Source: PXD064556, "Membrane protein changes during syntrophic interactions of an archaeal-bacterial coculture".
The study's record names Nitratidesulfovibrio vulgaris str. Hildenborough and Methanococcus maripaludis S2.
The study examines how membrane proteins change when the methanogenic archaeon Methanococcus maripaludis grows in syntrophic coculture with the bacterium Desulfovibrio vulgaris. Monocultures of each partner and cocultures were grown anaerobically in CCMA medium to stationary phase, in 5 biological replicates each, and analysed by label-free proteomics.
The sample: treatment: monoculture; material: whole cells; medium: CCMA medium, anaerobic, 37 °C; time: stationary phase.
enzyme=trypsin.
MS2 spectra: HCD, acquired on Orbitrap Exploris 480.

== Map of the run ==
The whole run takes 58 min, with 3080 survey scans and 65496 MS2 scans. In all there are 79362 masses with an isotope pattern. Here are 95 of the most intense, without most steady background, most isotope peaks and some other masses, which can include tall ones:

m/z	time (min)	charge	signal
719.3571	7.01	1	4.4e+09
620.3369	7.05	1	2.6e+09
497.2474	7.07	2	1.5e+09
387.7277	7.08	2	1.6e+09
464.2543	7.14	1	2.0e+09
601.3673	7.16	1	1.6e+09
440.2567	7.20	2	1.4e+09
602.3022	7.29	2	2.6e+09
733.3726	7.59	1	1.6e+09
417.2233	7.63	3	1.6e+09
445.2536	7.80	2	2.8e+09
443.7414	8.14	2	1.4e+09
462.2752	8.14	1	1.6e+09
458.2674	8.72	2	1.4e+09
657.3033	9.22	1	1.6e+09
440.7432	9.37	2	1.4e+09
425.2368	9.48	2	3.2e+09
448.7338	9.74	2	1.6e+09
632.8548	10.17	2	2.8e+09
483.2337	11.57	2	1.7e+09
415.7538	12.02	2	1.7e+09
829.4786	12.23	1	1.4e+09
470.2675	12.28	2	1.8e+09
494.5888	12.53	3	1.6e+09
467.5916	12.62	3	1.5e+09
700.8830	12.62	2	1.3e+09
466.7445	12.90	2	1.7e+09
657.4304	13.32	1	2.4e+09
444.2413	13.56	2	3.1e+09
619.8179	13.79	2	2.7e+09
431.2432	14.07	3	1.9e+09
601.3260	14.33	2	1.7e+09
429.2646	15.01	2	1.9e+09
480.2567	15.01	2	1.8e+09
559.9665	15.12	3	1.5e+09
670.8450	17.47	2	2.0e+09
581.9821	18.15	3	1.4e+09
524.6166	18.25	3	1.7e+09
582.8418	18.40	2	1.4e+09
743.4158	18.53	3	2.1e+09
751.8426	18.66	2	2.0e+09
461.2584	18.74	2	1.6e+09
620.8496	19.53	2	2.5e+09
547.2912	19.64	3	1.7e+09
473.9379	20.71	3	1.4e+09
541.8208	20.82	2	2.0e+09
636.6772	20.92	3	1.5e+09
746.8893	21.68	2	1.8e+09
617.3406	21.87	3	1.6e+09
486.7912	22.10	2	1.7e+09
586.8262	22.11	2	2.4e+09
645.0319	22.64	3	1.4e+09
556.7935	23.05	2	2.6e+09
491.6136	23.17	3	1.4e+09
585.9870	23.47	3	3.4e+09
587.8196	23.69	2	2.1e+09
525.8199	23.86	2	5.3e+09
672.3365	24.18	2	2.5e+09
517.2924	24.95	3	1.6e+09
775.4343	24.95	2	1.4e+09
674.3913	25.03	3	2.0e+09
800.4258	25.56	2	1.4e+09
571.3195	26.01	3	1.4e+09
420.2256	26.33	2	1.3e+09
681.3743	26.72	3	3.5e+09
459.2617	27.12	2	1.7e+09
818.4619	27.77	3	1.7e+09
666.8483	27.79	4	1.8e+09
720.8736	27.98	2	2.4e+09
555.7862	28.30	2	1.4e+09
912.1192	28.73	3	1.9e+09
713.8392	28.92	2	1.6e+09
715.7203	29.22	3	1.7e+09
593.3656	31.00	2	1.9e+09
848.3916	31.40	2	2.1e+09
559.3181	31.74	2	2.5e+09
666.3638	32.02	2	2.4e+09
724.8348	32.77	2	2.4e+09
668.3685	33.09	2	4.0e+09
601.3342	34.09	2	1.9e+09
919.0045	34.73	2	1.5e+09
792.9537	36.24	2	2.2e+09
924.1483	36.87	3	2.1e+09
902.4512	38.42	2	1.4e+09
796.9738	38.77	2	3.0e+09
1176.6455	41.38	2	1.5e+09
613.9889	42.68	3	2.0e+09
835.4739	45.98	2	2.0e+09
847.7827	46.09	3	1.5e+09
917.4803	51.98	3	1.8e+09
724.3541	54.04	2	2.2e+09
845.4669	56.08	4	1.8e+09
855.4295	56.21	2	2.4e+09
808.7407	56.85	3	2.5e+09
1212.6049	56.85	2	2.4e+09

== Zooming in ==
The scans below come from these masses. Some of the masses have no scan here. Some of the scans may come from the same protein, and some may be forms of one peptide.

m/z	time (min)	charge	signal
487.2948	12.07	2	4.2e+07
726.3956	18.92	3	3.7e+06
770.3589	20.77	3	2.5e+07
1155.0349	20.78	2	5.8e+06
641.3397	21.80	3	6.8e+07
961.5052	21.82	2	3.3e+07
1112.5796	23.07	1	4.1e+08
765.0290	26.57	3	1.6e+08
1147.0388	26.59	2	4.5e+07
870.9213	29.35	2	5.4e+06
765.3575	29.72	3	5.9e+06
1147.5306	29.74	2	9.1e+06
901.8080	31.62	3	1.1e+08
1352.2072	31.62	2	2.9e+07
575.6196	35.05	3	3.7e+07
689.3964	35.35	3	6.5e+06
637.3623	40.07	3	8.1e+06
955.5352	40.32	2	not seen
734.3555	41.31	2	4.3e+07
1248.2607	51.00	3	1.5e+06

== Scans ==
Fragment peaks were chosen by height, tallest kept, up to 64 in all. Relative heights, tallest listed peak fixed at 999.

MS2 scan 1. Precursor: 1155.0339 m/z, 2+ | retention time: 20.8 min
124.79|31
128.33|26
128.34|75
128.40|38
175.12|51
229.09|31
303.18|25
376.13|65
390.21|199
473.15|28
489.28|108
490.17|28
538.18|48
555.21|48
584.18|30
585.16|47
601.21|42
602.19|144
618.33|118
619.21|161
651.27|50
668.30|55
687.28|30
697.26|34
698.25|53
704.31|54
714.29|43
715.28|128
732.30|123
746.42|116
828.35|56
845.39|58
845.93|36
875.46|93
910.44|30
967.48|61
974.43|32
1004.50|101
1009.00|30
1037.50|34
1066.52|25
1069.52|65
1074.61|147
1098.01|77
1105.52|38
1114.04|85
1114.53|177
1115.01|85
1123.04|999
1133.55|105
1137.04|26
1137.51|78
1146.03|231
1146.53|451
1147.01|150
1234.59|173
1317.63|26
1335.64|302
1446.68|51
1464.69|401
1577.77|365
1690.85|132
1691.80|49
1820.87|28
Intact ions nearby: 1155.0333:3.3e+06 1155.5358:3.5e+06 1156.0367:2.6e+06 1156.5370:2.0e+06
ID: NGGM[+15.9949]NEIIETTEEEKEVSQR
Probability: 99%
From: ABC transporter ATPase subunit (MMP0272, Q6M0J8)
Peaks accounted for: y1 at 175.12; b3 at 229.09; y2 at 303.18; b4 at 376.13; y3 at 390.21; b5-NH3 at 473.15; y4 at 489.28; b5 at 490.17; b6-CH4SO at 555.21; b6-H2O at 601.21; b6-NH3 at 602.19; y5 at 618.33; b6 at 619.21; b7-CH4SO at 668.30; a7 at 704.31; b7-H2O at 714.29; b7-NH3 at 715.28; b7 at 732.30; y6 at 746.42; b8-NH3 at 828.35; b8 at 845.39; y14(2+) at 845.93; y7 at 875.46; y15(2+) at 910.44; y16(2+) at 967.48; b9 at 974.43; y8 at 1004.50; y18-CH4SO(2+) at 1037.50; y18(2+) at 1069.52; y19(2+) at 1098.01; precursor-CH4SO(2+) at 1123.04; y9 at 1133.55; precursor-H2O(2+) at 1146.03; precursor-NH3(2+) at 1146.53; y10 at 1234.59; y11-H2O at 1317.63; y11 at 1335.64; y12-H2O at 1446.68; y12 at 1464.69; y13 at 1577.77; y14 at 1690.85

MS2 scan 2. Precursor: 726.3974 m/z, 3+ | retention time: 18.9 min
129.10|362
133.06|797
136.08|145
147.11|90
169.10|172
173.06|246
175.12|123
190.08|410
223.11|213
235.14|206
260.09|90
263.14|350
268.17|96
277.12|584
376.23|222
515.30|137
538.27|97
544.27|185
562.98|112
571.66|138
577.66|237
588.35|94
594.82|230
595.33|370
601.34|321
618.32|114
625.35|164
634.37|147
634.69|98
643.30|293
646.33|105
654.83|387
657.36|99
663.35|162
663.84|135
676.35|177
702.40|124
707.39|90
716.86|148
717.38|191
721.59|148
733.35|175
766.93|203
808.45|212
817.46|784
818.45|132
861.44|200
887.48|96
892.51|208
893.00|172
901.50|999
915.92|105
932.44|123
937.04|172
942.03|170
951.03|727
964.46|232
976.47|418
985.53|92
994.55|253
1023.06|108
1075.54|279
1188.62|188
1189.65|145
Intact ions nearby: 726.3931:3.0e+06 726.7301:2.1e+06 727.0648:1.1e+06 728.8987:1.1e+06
ID: VRHGEKLNLKDIETPAVSGN
Probability: 90%
From: ABC transporter ATPase subunit (MMP0272, Q6M0J8)
Peaks accounted for: y1 at 133.06; int. PA at 169.10; y2-NH3 at 173.06; y2 at 190.08; y3-NH3 at 260.09; int. PAV at 268.17; y3 at 277.12; b9-H2O(2+) at 515.30; y6 at 544.27; b10(2+) at 588.35; b12(2+) at 702.40; b6 at 707.39; b13(2+) at 766.93; b14-H2O(2+) at 808.45; b14(2+) at 817.46; b16-H2O(2+) at 892.51; b16-NH3(2+) at 893.00; b16(2+) at 901.50; b17-H2O(2+) at 942.03; b17(2+) at 951.03; b18(2+) at 994.55; b19(2+) at 1023.06

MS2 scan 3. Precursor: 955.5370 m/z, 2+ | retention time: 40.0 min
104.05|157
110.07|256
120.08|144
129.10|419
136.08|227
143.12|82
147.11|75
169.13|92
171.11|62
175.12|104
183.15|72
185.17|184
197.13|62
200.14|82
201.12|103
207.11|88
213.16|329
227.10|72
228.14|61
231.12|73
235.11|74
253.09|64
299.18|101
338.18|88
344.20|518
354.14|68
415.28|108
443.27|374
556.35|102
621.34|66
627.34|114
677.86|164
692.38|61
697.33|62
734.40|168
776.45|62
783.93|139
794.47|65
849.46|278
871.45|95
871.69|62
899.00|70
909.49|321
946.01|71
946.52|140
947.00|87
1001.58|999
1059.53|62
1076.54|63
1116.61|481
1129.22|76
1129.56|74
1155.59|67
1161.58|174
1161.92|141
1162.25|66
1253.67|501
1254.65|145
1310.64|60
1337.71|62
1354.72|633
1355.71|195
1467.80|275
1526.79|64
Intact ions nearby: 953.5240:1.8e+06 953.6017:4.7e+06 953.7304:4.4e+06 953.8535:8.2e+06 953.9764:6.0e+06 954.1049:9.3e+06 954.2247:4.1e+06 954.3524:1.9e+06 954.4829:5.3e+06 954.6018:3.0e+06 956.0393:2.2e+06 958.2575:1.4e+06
ID: IVMVITHDPVLALMTTR
Probability: 99%
From: ABC transporter ATPase subunit (MMP0272, Q6M0J8)
Peaks accounted for: imm(M) at 104.05; imm(H) at 110.07; int. PV-CO at 169.13; y1 at 175.12; a2 at 185.17; int. PV at 197.13; b2 at 213.16; int. VM at 231.12; int. HD at 253.09; b3 at 344.20; int. THD at 354.14; a4 at 415.28; b4 at 443.27; b5 at 556.35; y5 at 621.34; y11(2+) at 627.34; y12(2+) at 677.86; y6 at 692.38; y13(2+) at 734.40; b7-H2O at 776.45; y14(2+) at 783.93; b7 at 794.47; y15(2+) at 849.46; y16(2+) at 899.00; b8 at 909.49; precursor-H2O(2+) at 946.52; y9 at 1001.58; y10 at 1116.61; y11 at 1253.67; y12 at 1354.72; y13 at 1467.80

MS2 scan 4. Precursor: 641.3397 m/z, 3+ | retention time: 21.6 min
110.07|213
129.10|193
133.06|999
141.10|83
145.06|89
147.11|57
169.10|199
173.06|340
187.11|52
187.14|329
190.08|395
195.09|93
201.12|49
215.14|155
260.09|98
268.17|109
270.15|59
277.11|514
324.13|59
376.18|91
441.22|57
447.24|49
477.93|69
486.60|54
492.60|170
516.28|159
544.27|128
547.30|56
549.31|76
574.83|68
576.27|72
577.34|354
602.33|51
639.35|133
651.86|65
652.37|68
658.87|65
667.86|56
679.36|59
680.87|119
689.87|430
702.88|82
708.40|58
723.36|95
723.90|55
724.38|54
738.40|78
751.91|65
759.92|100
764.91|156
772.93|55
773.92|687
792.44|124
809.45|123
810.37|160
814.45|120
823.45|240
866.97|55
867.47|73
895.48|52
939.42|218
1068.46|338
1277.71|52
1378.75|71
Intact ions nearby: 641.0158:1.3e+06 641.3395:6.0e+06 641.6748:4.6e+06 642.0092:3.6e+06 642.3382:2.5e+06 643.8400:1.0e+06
Relative to scan 2, the neutral mass is about 255.17 Da lighter. Recurring here: that scan's y1, y2, y3 and y6. Shifted by that mass, divided by the ion's charge: scan 2's b12(2+) to 574.83 (b10(2+) here), b13(2+) to 639.35 (b11(2+) here), b14(2+) to 689.87 (b12(2+) here), b16(2+) to 773.92 (b14(2+) here), b17(2+) to 823.45 (b15(2+) here).
ID: HGEKLNLKDIETPAVSGN
Probability: 99%
From: ABC transporter ATPase subunit (MMP0272, Q6M0J8)
Peaks accounted for: imm(H) at 110.07; y1 at 133.06; int. PA-CO at 141.10; int. SG at 145.06; int. PA at 169.10; y2-NH3 at 173.06; int. VS at 187.11; y2 at 190.08; b2 at 195.09; y3-NH3 at 260.09; int. PAV at 268.17; int. TPA at 270.15; y3 at 277.11; b3 at 324.13; y4 at 376.18; y6 at 544.27; b5-H2O at 547.30; b10(2+) at 574.83; b11(2+) at 639.35; b6 at 679.36; b12-H2O(2+) at 680.87; b12(2+) at 689.87; b13(2+) at 738.40; b14-H2O(2+) at 764.91; b14(2+) at 773.92; b7 at 792.44; b15-H2O(2+) at 814.45; b15(2+) at 823.45; b16(2+) at 866.97; b16(2+) M+1 at 867.47; b17(2+) at 895.48
Likely co-fragmented peptide: TLEESFENSAR (2+, m/z 641.80): b2 at 215.14; y4 at 447.24; y5 at 576.27; y8 at 939.42; y9 at 1068.46

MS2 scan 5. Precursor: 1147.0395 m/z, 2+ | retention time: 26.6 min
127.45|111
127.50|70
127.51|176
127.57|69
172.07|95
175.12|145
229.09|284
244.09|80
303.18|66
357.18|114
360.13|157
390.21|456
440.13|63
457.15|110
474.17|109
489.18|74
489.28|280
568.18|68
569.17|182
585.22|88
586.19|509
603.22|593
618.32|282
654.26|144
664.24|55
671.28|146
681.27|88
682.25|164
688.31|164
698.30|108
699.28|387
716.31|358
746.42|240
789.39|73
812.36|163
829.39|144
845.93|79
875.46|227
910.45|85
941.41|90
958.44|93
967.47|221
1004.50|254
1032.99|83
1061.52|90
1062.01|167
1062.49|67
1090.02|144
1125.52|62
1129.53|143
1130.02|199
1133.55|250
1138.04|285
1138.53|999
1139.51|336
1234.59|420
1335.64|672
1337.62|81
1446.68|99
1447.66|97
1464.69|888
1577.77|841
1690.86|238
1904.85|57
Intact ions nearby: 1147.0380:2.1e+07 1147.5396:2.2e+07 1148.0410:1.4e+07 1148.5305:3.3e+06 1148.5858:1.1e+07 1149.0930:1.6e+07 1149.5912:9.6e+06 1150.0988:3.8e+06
Relative to scan 1, this peptide measures about 15.99 Da lighter. Recurring here: scan 1's y10, y11, y12, y13, y14, y14(2+), y15(2+) and y16(2+). Shifted by that mass: that scan's b4 to 360.13, b5 to 474.17, b6 to 603.22, b7 to 716.31, b8 to 829.39.
ID: NGGMNEIIETTEEEKEVSQR
Probability: 99%
From: ABC transporter ATPase subunit (MMP0272, Q6M0J8)
Peaks accounted for: b2 at 172.07; y1 at 175.12; b3 at 229.09; int. NE at 244.09; y2 at 303.18; int. NEI at 357.18; b4 at 360.13; y3 at 390.21; b5-NH3 at 457.15; b5 at 474.17; y4 at 489.28; b6-NH3 at 586.19; b6 at 603.22; y5 at 618.32; a7 at 688.31; b7-H2O at 698.30; b7-NH3 at 699.28; b7 at 716.31; y6 at 746.42; y13(2+) at 789.39; b8-NH3 at 812.36; b8 at 829.39; y14(2+) at 845.93; y7 at 875.46; y15(2+) at 910.45; b9-NH3 at 941.41; b9 at 958.44; y16(2+) at 967.47; y8 at 1004.50; y17(2+) at 1032.99; y19(2+) at 1090.02; y9 at 1133.55; precursor-NH3(2+) at 1138.53; y10 at 1234.59; y11 at 1335.64; y12-H2O at 1446.68; y12-NH3 at 1447.66; y12 at 1464.69; y13 at 1577.77; y14 at 1690.86

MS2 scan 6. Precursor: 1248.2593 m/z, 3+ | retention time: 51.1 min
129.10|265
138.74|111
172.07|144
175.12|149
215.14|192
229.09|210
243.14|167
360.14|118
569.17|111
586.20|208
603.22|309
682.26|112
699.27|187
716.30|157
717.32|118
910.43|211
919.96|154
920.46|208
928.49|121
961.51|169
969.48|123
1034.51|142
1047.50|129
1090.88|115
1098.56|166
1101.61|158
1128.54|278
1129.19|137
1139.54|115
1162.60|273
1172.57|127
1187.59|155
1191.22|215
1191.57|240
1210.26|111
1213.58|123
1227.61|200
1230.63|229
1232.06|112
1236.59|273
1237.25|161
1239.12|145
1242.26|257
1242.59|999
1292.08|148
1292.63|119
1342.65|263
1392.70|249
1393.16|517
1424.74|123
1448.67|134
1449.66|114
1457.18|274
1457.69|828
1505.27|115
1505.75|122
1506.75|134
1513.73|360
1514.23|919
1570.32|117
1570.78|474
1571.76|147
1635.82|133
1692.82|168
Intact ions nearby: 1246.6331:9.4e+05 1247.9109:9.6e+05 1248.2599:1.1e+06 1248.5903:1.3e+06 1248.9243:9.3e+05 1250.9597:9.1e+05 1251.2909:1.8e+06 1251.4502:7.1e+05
ID: NGGMNEIIETTEEEKEVSQ[+0.9840]RLSEIDSWMLSMR
Probability: 45%
Other possibilities: other 55%
From: ABC transporter ATPase subunit (MMP0272, Q6M0J8), if the peptide is right
Peaks accounted for: b2 at 172.07; y1 at 175.12; int. EI-CO at 215.14; b3 at 229.09; int. EI at 243.14; b4 at 360.14; b6-NH3 at 586.20; b6 at 603.22; b7-NH3 at 699.27; b7 at 716.30; y7 at 910.43; y15(2+) at 920.46; y17(2+) at 1034.51; y18(2+) at 1098.56; y20(2+) at 1227.61; precursor-H2O(3+) at 1242.26; precursor-NH3(3+) at 1242.59; y22(2+) at 1342.65; y23(2+) at 1393.16; y24-H2O(2+) at 1448.67; y24(2+) at 1457.69; y25-NH3(2+) at 1505.75; y25(2+) at 1514.23; y26(2+) at 1570.78

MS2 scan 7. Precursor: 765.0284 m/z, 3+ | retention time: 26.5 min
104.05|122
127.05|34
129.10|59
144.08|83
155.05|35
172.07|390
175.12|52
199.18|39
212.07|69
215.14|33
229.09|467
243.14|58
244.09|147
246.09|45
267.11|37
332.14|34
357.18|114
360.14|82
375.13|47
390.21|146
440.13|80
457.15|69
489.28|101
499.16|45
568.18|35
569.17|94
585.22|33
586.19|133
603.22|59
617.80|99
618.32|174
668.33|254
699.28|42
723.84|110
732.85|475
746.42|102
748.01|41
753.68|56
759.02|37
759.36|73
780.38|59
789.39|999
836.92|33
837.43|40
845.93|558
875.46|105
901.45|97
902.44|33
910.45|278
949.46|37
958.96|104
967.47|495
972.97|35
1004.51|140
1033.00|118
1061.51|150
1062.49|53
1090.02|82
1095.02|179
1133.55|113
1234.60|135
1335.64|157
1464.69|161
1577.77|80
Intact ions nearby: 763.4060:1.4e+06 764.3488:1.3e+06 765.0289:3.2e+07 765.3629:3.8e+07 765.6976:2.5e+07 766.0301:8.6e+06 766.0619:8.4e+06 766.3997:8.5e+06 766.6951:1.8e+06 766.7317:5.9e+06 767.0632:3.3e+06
Same neutral mass as scan 5, in a different charge state and at about the same time. Recurring here: scan 5's y12, y13, y13(2+), y14(2+), y15(2+), y16(2+), y17(2+) and y19(2+).
ID: NGGMNEIIETTEEEKEVSQR
Probability: 99%
From: ABC transporter ATPase subunit (MMP0272, Q6M0J8)
Peaks accounted for: imm(M) at 104.05; a2 at 144.08; b2-NH3 at 155.05; b2 at 172.07; y1 at 175.12; b3-NH3 at 212.07; int. EI-CO at 215.14; b3 at 229.09; int. EI at 243.14; int. NE at 244.09; int. MN at 246.09; a4 at 332.14; int. NEI at 357.18; b4 at 360.14; int. MNE at 375.13; y3 at 390.21; b5-NH3 at 457.15; y4 at 489.28; b6-NH3 at 586.19; b6 at 603.22; y10(2+) at 617.80; y5 at 618.32; y11(2+) at 668.33; b7-NH3 at 699.28; y12-H2O(2+) at 723.84; y12(2+) at 732.85; y6 at 746.42; precursor-H2O(3+) at 759.02; precursor-NH3(3+) at 759.36; y13-H2O(2+) at 780.38; y13(2+) at 789.39; y14-H2O(2+) at 836.92; y14(2+) at 845.93; y7 at 875.46; y15-H2O(2+) at 901.45; y15(2+) at 910.45; y16-NH3(2+) at 958.96; y16(2+) at 967.47; y8 at 1004.51; y17(2+) at 1033.00; y18(2+) at 1061.51; y19(2+) at 1090.02; y9 at 1133.55; y10 at 1234.60; y11 at 1335.64; y12 at 1464.69; y13 at 1577.77

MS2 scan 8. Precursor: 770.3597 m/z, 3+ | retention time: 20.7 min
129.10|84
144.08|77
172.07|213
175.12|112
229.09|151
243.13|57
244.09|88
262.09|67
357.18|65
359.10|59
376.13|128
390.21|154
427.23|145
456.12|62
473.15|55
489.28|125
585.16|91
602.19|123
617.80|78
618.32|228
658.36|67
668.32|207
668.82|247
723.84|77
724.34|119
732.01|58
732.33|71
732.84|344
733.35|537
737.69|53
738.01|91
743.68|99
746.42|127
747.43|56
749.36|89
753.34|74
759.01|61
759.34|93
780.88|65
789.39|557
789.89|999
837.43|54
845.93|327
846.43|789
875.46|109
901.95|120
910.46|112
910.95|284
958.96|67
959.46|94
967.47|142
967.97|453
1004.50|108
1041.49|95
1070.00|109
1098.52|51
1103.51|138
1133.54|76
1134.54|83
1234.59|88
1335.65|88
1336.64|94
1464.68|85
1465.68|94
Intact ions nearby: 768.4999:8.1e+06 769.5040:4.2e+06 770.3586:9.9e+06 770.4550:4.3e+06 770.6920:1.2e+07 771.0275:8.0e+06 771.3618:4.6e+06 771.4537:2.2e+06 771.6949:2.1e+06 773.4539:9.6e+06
The same neutral mass as scan 1, in a different charge state and at about the same time. The peaks in common include that scan's y8, y9, y10, y11, y12, y14(2+), y15(2+) and y16(2+).
ID: NGGM[+15.9949]NEIIETTEEEKEVSQR
Probability: 99%
From: ABC transporter ATPase subunit (MMP0272, Q6M0J8)
Peaks accounted for: a2 at 144.08; b2 at 172.07; y1 at 175.12; b3 at 229.09; int. EI at 243.13; int. NE at 244.09; int. M[+15.9949]N at 262.09; int. NEI at 357.18; b4-NH3 at 359.10; b4 at 376.13; y3 at 390.21; b5-NH3 at 473.15; y4 at 489.28; b6-NH3 at 602.19; y10(2+) at 617.80; y5 at 618.32; y11(2+) at 668.32; y11(2+) M+1 at 668.82; y12-H2O(2+) at 723.84; y12-H2O(2+) M+1 at 724.34; y12(2+) at 732.84; y12(2+) M+1 at 733.35; y6 at 746.42; y13(2+) at 789.39; y13(2+) M+1 at 789.89; y14(2+) at 845.93; y7 at 875.46; y15(2+) at 910.46; y16-NH3(2+) at 958.96; y16-NH3(2+) M+1 at 959.46; y16(2+) at 967.47; y8 at 1004.50; y9 at 1133.54; y9 M+1 at 1134.54; y10 at 1234.59; y11 at 1335.65; y11 M+1 at 1336.64; y12 at 1464.68; y12 M+1 at 1465.68

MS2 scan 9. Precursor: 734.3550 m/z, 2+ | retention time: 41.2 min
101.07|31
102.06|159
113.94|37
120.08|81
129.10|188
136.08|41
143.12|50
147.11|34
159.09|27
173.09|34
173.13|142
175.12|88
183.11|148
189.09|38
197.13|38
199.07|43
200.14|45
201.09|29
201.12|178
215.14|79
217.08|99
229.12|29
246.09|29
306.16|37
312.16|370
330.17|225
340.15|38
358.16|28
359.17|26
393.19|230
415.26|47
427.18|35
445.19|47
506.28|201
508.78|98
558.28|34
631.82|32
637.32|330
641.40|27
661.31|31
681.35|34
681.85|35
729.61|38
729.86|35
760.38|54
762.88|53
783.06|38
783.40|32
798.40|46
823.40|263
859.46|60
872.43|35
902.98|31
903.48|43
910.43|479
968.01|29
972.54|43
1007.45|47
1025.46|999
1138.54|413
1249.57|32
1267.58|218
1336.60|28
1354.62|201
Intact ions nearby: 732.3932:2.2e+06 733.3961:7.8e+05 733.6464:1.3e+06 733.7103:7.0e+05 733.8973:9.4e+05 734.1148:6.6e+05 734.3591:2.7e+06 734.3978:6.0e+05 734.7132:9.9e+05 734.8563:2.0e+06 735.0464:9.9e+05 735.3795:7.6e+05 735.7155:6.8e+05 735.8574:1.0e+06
ID: LSEIDSWMLSMR
Probability: 99%
From: ABC transporter ATPase subunit (MMP0272, Q6M0J8)
Peaks accounted for: imm(E) at 102.06; imm(W) at 159.09; a2 at 173.13; y1 at 175.12; b2-H2O at 183.11; int. SE-CO at 189.09; int. SE-H2O at 199.07; b2 at 201.12; int. SE at 217.08; int. ID at 229.12; y2 at 306.16; b3-H2O at 312.16; b3 at 330.17; int. EID-H2O at 340.15; int. EID at 358.16; y3 at 393.19; int. SEID at 445.19; y4 at 506.28; b5 at 558.28; y5 at 637.32; y6 at 823.40; y7 at 910.43; y8-H2O at 1007.45; y8 at 1025.46; y9 at 1138.54; y10-H2O at 1249.57; y10 at 1267.58; y11-H2O at 1336.60; y11 at 1354.62
Likely co-fragmented peptide: NMITGASQADAAVLVVNVDDAK (3+, m/z 734.72): y1 at 147.11; b2 at 246.09; b3 at 359.17; y6 at 661.31; y7 at 760.38; y8 at 859.46; y9 at 972.54

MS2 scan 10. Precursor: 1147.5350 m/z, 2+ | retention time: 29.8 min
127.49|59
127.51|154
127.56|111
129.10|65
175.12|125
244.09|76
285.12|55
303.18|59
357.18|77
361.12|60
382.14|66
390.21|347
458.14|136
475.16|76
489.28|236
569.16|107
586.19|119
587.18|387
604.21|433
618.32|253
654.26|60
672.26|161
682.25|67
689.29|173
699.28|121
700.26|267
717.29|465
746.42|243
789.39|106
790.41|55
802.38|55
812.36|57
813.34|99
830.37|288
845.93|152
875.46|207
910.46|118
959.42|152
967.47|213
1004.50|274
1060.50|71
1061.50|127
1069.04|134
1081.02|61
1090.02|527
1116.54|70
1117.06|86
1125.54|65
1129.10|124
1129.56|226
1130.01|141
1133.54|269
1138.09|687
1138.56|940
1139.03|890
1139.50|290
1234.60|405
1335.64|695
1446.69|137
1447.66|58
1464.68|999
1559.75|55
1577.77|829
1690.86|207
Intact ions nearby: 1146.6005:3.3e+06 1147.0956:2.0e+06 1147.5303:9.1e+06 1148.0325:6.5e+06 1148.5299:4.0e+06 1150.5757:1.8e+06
Relative to scan 5, this peptide measures about 0.99 Da heavier. Recurring here: that scan's y12, y13, y13(2+), y14, y14(2+), y15(2+), y16(2+) and y19(2+). Moved by the same mass: that scan's b4 to 361.12, b5 to 475.16, b6 to 604.21, b7 to 717.29, b8 to 830.37.
ID: N[+0.9840]GGMNEIIETTEEEKEVSQR
Probability: 99%
From: ABC transporter ATPase subunit (MMP0272, Q6M0J8)
Peaks accounted for: y1 at 175.12; int. NE at 244.09; y2 at 303.18; int. NEI at 357.18; b4 at 361.12; y3 at 390.21; b5-NH3 at 458.14; b5 at 475.16; y4 at 489.28; b6-H2O at 586.19; b6-NH3 at 587.18; b6 at 604.21; y5 at 618.32; a7 at 689.29; b7-H2O at 699.28; b7-NH3 at 700.26; b7 at 717.29; y6 at 746.42; y13(2+) at 789.39; a8 at 802.38; b8-H2O at 812.36; b8-NH3 at 813.34; b8 at 830.37; y14(2+) at 845.93; y7 at 875.46; y15(2+) at 910.46; b9 at 959.42; y16(2+) at 967.47; y8 at 1004.50; y18(2+) at 1061.50; y19(2+) at 1090.02; y9 at 1133.54; y10 at 1234.60; y11 at 1335.64; y12-NH3 at 1447.66; y12 at 1464.68; y13-H2O at 1559.75; y13 at 1577.77; y14 at 1690.86

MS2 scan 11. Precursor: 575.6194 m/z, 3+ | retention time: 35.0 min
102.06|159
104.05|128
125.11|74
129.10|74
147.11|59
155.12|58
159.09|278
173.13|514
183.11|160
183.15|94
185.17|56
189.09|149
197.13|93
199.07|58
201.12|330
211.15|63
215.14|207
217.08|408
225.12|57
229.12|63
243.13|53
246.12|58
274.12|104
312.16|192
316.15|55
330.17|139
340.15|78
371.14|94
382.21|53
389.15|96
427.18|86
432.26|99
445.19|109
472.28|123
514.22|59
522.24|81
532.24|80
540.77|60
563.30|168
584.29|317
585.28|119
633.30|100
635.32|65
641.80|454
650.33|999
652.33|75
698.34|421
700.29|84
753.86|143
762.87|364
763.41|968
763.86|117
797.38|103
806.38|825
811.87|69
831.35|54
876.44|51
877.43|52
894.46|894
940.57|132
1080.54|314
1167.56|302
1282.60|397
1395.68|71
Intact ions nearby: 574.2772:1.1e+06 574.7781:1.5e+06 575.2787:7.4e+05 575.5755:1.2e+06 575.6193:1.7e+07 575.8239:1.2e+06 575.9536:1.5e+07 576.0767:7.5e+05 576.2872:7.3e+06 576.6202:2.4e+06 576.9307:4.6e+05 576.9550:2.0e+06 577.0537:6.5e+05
Relative to scan 9, this peptide measures about 257.14 Da heavier. Shared peaks include that scan's b2 and b3. Moved by the same mass: scan 9's y1 to 432.26 (y3 here), y2 to 563.30 (y4 here), y3 to 650.33 (y5 here), y4 to 763.41 (y6 here), y5 to 894.46 (y7 here).
ID: LSEIDSWMLSMREK
Probability: 99%
From: ABC transporter ATPase subunit (MMP0272, Q6M0J8)
Peaks accounted for: imm(E) at 102.06; imm(M) at 104.05; y1-H2O at 129.10; y1 at 147.11; imm(W) at 159.09; a2 at 173.13; b2-H2O at 183.11; int. SE-CO at 189.09; int. SE-H2O at 199.07; b2 at 201.12; int. EI-CO at 215.14; int. SE at 217.08; int. EI-H2O at 225.12; int. ID at 229.12; int. EI at 243.13; int. SW-CO at 246.12; int. SW at 274.12; b3-H2O at 312.16; int. IDS at 316.15; b3 at 330.17; int. DSW-H2O at 371.14; y6(2+) at 382.21; int. DSW at 389.15; y3 at 432.26; int. SEID at 445.19; y8(2+) at 540.77; y4 at 563.30; y9(2+) at 584.29; y5-NH3 at 633.30; y10(2+) at 641.80; y5 at 650.33; y11(2+) at 698.34; y12-H2O(2+) at 753.86; y12(2+) at 762.87; y6 at 763.41; y13-H2O(2+) at 797.38; y13(2+) at 806.38; y7-H2O at 876.44; y7-NH3 at 877.43; y7 at 894.46; y8 at 1080.54; y9 at 1167.56; y10 at 1282.60; y11 at 1395.68

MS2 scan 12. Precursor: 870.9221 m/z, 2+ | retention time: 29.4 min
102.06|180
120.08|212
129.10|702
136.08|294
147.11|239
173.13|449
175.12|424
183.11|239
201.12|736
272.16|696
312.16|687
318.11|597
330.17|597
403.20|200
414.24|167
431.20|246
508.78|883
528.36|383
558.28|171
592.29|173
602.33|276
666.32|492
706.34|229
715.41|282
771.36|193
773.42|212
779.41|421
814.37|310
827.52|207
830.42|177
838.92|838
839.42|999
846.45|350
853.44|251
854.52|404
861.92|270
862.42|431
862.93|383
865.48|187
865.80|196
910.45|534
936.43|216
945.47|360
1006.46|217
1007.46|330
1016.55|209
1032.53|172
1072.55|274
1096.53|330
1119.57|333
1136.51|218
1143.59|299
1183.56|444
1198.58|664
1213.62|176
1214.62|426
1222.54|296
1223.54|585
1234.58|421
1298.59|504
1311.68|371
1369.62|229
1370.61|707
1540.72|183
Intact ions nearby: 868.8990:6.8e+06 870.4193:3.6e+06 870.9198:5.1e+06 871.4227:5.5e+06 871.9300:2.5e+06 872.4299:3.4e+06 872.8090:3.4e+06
Compared with scan 11, the neutral mass is about 15.99 Da heavier. Recurring here: that scan's b2, b3 and y1. Moved by the same mass: scan 11's y5 to 666.32, y6 to 779.41, y7 to 910.45, y8 to 1096.53, y9 to 1183.56.
ID: LSEIDSWMLSM[+15.9949]REK
Probability: 99%
From: ABC transporter ATPase subunit (MMP0272, Q6M0J8)
Peaks accounted for: imm(E) at 102.06; y1-H2O at 129.10; y1 at 147.11; a2 at 173.13; b2-H2O at 183.11; b2 at 201.12; b3-H2O at 312.16; b3 at 330.17; b5 at 558.28; y9(2+) at 592.29; y5-CH4SO at 602.33; y5 at 666.32; y11(2+) at 706.34; y6-CH4SO at 715.41; y6 at 779.41; y13(2+) at 814.37; precursor-CH4SO(2+) at 838.92; precursor-CH4SO(2+) M+1 at 839.42; y7-CH4SO at 846.45; precursor-H2O(2+) at 861.92; precursor-NH3(2+) at 862.42; y7 at 910.45; y8-CH4SO at 1032.53; y8 at 1096.53; y9-CH4SO at 1119.57; y9 at 1183.56; y10 at 1298.59; y12 at 1540.72

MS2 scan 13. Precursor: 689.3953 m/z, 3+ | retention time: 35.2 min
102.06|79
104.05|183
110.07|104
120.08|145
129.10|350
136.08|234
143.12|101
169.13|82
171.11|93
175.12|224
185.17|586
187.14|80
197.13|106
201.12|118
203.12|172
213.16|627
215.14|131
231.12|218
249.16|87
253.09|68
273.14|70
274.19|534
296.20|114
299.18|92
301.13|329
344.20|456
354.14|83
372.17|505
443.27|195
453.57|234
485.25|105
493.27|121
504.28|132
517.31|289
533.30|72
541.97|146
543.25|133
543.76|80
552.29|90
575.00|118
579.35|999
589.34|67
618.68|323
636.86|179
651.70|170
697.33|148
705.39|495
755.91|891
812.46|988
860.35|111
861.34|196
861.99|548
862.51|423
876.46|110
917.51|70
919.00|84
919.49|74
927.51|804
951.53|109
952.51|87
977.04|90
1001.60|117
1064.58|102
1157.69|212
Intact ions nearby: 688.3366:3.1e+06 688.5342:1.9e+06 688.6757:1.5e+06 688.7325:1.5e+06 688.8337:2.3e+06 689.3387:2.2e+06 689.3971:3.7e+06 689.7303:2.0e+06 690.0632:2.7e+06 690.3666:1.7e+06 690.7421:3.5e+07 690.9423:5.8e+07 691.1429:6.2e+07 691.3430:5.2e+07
Compared with scan 3, the neutral mass is about 156.10 Da heavier. Shared peaks include that scan's b2, b3, b4 and y1. Moved by the same mass, divided by the ion's charge: scan 3's y9 to 1157.69 (y10 here), y11(2+) to 705.39 (y12(2+) here), y12(2+) to 755.91 (y13(2+) here), y13(2+) to 812.46 (y14(2+) here), y14(2+) to 861.99 (y15(2+) here).
ID: IVMVITHDPVLALMTTRR
Probability: 99%
From: ABC transporter ATPase subunit (MMP0272, Q6M0J8)
Peaks accounted for: imm(M) at 104.05; imm(H) at 110.07; int. PV-CO at 169.13; y1 at 175.12; a2 at 185.17; int. IT-CO at 187.14; int. PV at 197.13; int. VM-CO at 203.12; b2 at 213.16; int. IT at 215.14; int. VM at 231.12; int. HD at 253.09; b3 at 344.20; int. THD at 354.14; b4 at 443.27; y15(3+) at 575.00; y10(2+) at 579.35; y16(3+) at 618.68; y11(2+) at 636.86; y17(3+) at 651.70; y12(2+) at 705.39; y13(2+) at 755.91; y14(2+) at 812.46; y15(2+) at 861.99; y16-NH3(2+) at 919.00; y16(2+) at 927.51; y17(2+) at 977.04; y10 at 1157.69

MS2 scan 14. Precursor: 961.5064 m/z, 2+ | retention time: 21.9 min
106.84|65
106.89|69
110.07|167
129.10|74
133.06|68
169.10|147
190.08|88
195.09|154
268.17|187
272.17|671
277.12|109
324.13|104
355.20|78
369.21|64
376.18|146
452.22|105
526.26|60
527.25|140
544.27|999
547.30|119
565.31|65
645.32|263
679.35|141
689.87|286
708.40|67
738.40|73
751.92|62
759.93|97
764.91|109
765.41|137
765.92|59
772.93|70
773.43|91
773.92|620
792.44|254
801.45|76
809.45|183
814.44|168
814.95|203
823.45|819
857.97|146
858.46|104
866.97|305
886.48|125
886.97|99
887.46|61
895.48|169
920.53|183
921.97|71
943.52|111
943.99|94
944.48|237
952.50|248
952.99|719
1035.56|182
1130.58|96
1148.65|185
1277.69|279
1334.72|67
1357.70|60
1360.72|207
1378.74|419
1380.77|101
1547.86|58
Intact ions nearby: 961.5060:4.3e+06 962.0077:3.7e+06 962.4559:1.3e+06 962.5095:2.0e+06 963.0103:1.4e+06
The same neutral mass as scan 4, in a different charge state and at about the same time. Recurring here: that scan's b15(2+), b16(2+), b17(2+), y1, y2, y3, y4 and y6.
ID: HGEKLNLKDIETPAVSGN
Probability: 99%
From: ABC transporter ATPase subunit (MMP0272, Q6M0J8)
Peaks accounted for: imm(H) at 110.07; y1 at 133.06; int. PA at 169.10; y2 at 190.08; b2 at 195.09; int. PAV at 268.17; y3 at 277.12; b3 at 324.13; int. PAVS at 355.20; int. TPAV at 369.21; y4 at 376.18; b4 at 452.22; y6-H2O at 526.26; y6-NH3 at 527.25; y6 at 544.27; b5-H2O at 547.30; b5 at 565.31; y7 at 645.32; b6 at 679.35; b12(2+) at 689.87; b13(2+) at 738.40; b14-H2O(2+) at 764.91; b14-NH3(2+) at 765.41; b14(2+) at 773.92; b7 at 792.44; b15-H2O(2+) at 814.44; b15-H2O(2+) M+1 at 814.95; b15(2+) at 823.45; b16-H2O(2+) at 857.97; b16-NH3(2+) at 858.46; b16(2+) at 866.97; b17-H2O(2+) at 886.48; b17-NH3(2+) at 886.97; y9 at 887.46; b17(2+) at 895.48; b8 at 920.53; precursor-H2O(2+) at 952.50; precursor-NH3(2+) at 952.99; b9 at 1035.56; y11 at 1130.58; b10 at 1148.65; b11 at 1277.69; y13 at 1357.70; b12-H2O at 1360.72; b12 at 1378.74

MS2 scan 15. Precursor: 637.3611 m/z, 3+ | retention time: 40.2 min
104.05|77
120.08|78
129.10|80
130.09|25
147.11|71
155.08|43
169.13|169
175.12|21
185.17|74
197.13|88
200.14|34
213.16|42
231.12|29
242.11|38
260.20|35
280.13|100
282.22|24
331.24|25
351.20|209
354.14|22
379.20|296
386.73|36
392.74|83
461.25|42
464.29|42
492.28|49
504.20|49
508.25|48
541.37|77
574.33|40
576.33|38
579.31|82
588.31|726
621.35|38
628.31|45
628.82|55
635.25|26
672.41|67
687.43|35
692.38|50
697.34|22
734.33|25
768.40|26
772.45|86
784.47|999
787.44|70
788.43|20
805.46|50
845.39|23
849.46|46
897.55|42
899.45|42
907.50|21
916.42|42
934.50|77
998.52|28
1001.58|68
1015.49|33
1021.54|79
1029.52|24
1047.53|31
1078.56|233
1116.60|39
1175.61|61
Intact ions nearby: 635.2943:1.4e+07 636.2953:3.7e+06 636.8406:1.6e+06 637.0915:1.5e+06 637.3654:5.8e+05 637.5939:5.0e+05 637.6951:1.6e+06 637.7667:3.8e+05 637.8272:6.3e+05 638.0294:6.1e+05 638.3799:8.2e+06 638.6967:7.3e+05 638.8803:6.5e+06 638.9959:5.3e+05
The same neutral mass as scan 3, at another charge and at about the same time. The peaks in common include that scan's b2, y1, y5, y6, y9, y10 and y15(2+).
ID: IVMVITHDPVLALMTTR
Probability: 90%
From: ABC transporter ATPase subunit (MMP0272, Q6M0J8)
Peaks accounted for: imm(M) at 104.05; y1 at 175.12; a2 at 185.17; b2 at 213.16; y9-H2O(2+) at 492.28; y4 at 508.25; y5 at 621.35; y6 at 692.38; y7-H2O at 787.44; y7-NH3 at 788.43; y7 at 805.46; y15(2+) at 849.46; y9 at 1001.58; y10 at 1116.60

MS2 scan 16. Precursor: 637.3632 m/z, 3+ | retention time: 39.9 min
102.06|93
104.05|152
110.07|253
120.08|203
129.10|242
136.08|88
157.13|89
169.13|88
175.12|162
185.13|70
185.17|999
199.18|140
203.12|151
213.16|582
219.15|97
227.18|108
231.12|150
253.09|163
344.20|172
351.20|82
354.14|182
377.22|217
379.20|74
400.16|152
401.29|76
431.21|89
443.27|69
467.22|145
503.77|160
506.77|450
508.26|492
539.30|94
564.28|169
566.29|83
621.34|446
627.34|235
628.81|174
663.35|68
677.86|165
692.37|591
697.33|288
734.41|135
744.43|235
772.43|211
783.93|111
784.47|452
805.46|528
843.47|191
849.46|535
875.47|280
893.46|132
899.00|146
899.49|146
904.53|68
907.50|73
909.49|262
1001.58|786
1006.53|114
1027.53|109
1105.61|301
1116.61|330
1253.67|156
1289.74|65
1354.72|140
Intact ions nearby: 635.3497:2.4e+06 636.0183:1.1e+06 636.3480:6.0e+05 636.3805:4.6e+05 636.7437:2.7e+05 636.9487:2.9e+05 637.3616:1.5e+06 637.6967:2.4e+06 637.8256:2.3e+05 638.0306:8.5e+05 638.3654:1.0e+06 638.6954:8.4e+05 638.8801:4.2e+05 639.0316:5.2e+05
Same precursor as scan 15 and at about the same time. The peaks in common include that scan's y1, y4, y5, y6, y7, y9, y10 and y15(2+).
ID: IVMVITHDPVLALMTTR
Probability: 99%
From: ABC transporter ATPase subunit (MMP0272, Q6M0J8)
Peaks accounted for: imm(M) at 104.05; imm(H) at 110.07; int. LA-CO at 157.13; y1 at 175.12; int. LA at 185.13; a2 at 185.17; int. VM-CO at 203.12; b2 at 213.16; int. VM at 231.12; int. HD at 253.09; b3 at 344.20; int. THD at 354.14; y3 at 377.22; b4 at 443.27; int. ITHD at 467.22; b9(2+) at 503.77; y4 at 508.26; y5 at 621.34; y11(2+) at 627.34; y12(2+) at 677.86; y6 at 692.37; y13(2+) at 734.41; y14(2+) at 783.93; y7 at 805.46; y15(2+) at 849.46; y16(2+) at 899.00; y8 at 904.53; b8 at 909.49; y9 at 1001.58; b9 at 1006.53; b10 at 1105.61; y10 at 1116.61; y11 at 1253.67; b12 at 1289.74; y12 at 1354.72

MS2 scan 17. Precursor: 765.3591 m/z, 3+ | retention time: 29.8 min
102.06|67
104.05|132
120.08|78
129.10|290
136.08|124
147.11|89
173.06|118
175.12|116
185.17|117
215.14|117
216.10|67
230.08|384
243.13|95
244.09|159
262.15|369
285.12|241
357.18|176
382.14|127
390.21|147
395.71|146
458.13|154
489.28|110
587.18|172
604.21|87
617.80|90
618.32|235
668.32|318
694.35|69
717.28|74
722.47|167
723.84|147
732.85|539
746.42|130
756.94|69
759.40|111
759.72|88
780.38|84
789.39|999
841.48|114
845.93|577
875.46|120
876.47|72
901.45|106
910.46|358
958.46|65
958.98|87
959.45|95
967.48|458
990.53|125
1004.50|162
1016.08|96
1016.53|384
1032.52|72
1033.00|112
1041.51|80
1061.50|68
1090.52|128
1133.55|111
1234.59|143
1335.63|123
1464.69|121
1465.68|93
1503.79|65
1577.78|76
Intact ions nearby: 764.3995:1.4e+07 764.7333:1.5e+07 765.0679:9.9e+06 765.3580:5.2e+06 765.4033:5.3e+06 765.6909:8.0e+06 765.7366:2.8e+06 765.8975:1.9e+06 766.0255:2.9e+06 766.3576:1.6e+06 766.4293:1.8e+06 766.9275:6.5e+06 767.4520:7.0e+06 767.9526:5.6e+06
Same neutral mass as scan 10, in a different charge state and at about the same time. Recurring here: scan 10's y11, y12, y13, y13(2+), y14(2+), y15(2+), y16(2+) and y18(2+).
ID: N[+0.9840]GGMNEIIETTEEEKEVSQR
Probability: 90%
From: ABC transporter ATPase subunit (MMP0272, Q6M0J8)
Peaks accounted for: imm(E) at 102.06; imm(M) at 104.05; b2 at 173.06; y1 at 175.12; int. EI-CO at 215.14; int. SQ at 216.10; b3 at 230.08; int. EI at 243.13; int. NE at 244.09; int. NEI at 357.18; y3 at 390.21; b5-NH3 at 458.13; y4 at 489.28; b6-NH3 at 587.18; b6 at 604.21; y10(2+) at 617.80; y5 at 618.32; y11(2+) at 668.32; b7 at 717.28; y12-H2O(2+) at 723.84; y12(2+) at 732.85; y6 at 746.42; y13-H2O(2+) at 780.38; y13(2+) at 789.39; y14(2+) at 845.93; y7 at 875.46; y15-H2O(2+) at 901.45; y15(2+) at 910.46; y16-H2O(2+) at 958.46; y16-NH3(2+) at 958.98; y16(2+) at 967.48; y8 at 1004.50; y17(2+) at 1033.00; y18(2+) at 1061.50; y9 at 1133.55; y10 at 1234.59; y11 at 1335.63; y12 at 1464.69; y13 at 1577.78

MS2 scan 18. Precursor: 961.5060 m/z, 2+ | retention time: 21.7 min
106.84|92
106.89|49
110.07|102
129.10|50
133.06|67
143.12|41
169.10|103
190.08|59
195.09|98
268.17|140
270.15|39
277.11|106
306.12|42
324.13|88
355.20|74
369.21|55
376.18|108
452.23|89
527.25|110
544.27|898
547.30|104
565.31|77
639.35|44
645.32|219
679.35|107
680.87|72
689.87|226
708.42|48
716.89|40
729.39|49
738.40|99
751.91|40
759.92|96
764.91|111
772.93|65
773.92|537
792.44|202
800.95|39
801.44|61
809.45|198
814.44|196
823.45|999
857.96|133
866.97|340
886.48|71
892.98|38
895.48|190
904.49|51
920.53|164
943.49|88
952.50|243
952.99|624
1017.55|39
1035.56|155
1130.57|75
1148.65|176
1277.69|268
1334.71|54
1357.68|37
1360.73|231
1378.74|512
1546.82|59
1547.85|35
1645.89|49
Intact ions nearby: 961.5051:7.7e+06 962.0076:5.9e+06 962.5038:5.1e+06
The same neutral mass as scan 4, at another charge and at about the same time. Recurring here: scan 4's b15(2+), b16(2+), b17(2+), y1, y2, y3, y4 and y6.
ID: HGEKLNLKDIETPAVSGN
Probability: 99%
From: ABC transporter ATPase subunit (MMP0272, Q6M0J8)
Peaks accounted for: imm(H) at 110.07; y1 at 133.06; int. PA at 169.10; y2 at 190.08; b2 at 195.09; int. PAV at 268.17; int. TPA at 270.15; y3 at 277.11; b3-H2O at 306.12; b3 at 324.13; int. PAVS at 355.20; int. TPAV at 369.21; y4 at 376.18; b4 at 452.23; y6-NH3 at 527.25; y6 at 544.27; b5-H2O at 547.30; b5 at 565.31; b11(2+) at 639.35; y7 at 645.32; b6 at 679.35; b12-H2O(2+) at 680.87; b12(2+) at 689.87; b13-H2O(2+) at 729.39; b13(2+) at 738.40; b14-H2O(2+) at 764.91; b14(2+) at 773.92; b7 at 792.44; b15-H2O(2+) at 814.44; b15(2+) at 823.45; b16-H2O(2+) at 857.96; b16(2+) at 866.97; b17-H2O(2+) at 886.48; y17(2+) at 892.98; b17(2+) at 895.48; b8 at 920.53; precursor-H2O(2+) at 952.50; precursor-NH3(2+) at 952.99; b9-H2O at 1017.55; b9 at 1035.56; y11 at 1130.57; b10 at 1148.65; b11 at 1277.69; b12-H2O at 1360.73; b12 at 1378.74; b14 at 1546.82; b15 at 1645.89

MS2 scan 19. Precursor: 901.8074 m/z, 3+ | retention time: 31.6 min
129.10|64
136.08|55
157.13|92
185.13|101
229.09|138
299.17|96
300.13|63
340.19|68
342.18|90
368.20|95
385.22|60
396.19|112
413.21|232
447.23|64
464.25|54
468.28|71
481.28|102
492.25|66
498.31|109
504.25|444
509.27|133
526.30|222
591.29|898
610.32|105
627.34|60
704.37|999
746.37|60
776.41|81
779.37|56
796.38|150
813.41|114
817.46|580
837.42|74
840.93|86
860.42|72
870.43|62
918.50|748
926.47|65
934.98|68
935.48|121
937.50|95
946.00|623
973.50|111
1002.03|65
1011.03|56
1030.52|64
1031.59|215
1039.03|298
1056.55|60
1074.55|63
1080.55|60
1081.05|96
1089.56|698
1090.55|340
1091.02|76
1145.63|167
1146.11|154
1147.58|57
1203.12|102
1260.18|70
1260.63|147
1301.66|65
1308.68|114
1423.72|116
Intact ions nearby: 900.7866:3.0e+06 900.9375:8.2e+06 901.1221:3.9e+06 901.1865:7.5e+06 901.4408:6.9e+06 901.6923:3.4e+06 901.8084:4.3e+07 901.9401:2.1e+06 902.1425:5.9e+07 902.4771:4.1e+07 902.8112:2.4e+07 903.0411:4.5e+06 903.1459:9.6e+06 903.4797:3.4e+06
ID: LANNLTGEPIEKDYNLTILSGGQSR
Probability: 99%
From: ABC transporter ATPase subunit (MMP0272, Q6M0J8)
Peaks accounted for: imm(Y) at 136.08; a2 at 157.13; b2 at 185.13; int. NN at 229.09; b3 at 299.17; int. ANN at 300.13; int. EPI at 340.19; int. NNL at 342.18; a4 at 385.22; b4-NH3 at 396.19; b4 at 413.21; y4 at 447.23; y5 at 504.25; b5-NH3 at 509.27; b5 at 526.30; y6 at 591.29; b6-NH3 at 610.32; y7 at 704.37; int. PIEKDY at 746.37; y14(2+) at 776.41; b8-NH3 at 796.38; b8 at 813.41; y8 at 817.46; y15(2+) at 840.93; y9 at 918.50; b17-H2O(2+) at 934.98; b17-NH3(2+) at 935.48; y17(2+) at 946.00; y19-NH3(2+) at 1030.52; y10 at 1031.59; y19(2+) at 1039.03; y20-H2O(2+) at 1080.55; y20-NH3(2+) at 1081.05; y20(2+) at 1089.56; y11 at 1145.63; y22(2+) at 1203.12; y12 at 1308.68; y13 at 1423.72

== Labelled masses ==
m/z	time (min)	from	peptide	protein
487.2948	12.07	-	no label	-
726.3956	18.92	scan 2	VRHGEKLNLKDIETPAVSGN	ABC transporter ATPase subunit (Q6M0J8)
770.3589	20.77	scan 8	NGGM[+15.9949]NEIIETTEEEKEVSQR	ABC transporter ATPase subunit (Q6M0J8)
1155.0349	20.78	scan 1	NGGM[+15.9949]NEIIETTEEEKEVSQR	ABC transporter ATPase subunit (Q6M0J8)
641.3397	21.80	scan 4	HGEKLNLKDIETPAVSGN	ABC transporter ATPase subunit (Q6M0J8)
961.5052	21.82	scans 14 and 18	HGEKLNLKDIETPAVSGN	ABC transporter ATPase subunit (Q6M0J8)
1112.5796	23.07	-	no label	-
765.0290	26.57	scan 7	NGGMNEIIETTEEEKEVSQR	ABC transporter ATPase subunit (Q6M0J8)
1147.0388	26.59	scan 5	NGGMNEIIETTEEEKEVSQR	ABC transporter ATPase subunit (Q6M0J8)
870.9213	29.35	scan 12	LSEIDSWMLSM[+15.9949]REK	ABC transporter ATPase subunit (Q6M0J8)
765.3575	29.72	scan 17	N[+0.9840]GGMNEIIETTEEEKEVSQR	ABC transporter ATPase subunit (Q6M0J8)
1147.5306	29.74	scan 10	N[+0.9840]GGMNEIIETTEEEKEVSQR	ABC transporter ATPase subunit (Q6M0J8)
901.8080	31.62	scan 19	LANNLTGEPIEKDYNLTILSGGQSR	ABC transporter ATPase subunit (Q6M0J8)
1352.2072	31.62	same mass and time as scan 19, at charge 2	LANNLTGEPIEKDYNLTILSGGQSR	ABC transporter ATPase subunit (Q6M0J8)
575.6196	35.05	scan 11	LSEIDSWMLSMREK	ABC transporter ATPase subunit (Q6M0J8)
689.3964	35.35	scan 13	IVMVITHDPVLALMTTRR	ABC transporter ATPase subunit (Q6M0J8)
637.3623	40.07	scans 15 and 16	IVMVITHDPVLALMTTR	ABC transporter ATPase subunit (Q6M0J8)
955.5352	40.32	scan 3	IVMVITHDPVLALMTTR	ABC transporter ATPase subunit (Q6M0J8)
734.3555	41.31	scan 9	LSEIDSWMLSMR	ABC transporter ATPase subunit (Q6M0J8)
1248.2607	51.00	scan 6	NGGMNEIIETTEEEKEVSQ[+0.9840]RLSEIDSWMLSMR (only a guess)	ABC transporter ATPase subunit (Q6M0J8), if the peptide is right

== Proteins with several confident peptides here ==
- Scans 1, 2, 3, 4, 5, 7, 8, 9, 10, 11, 12, 13, 14, 15, 16, 17, 18 and 19: 8 peptides of ABC transporter ATPase subunit (MMP0272, Q6M0J8). These scans cover residues 123-147, 188-205 and 210-263 of its 263 residues. Scan 6 may belong here too.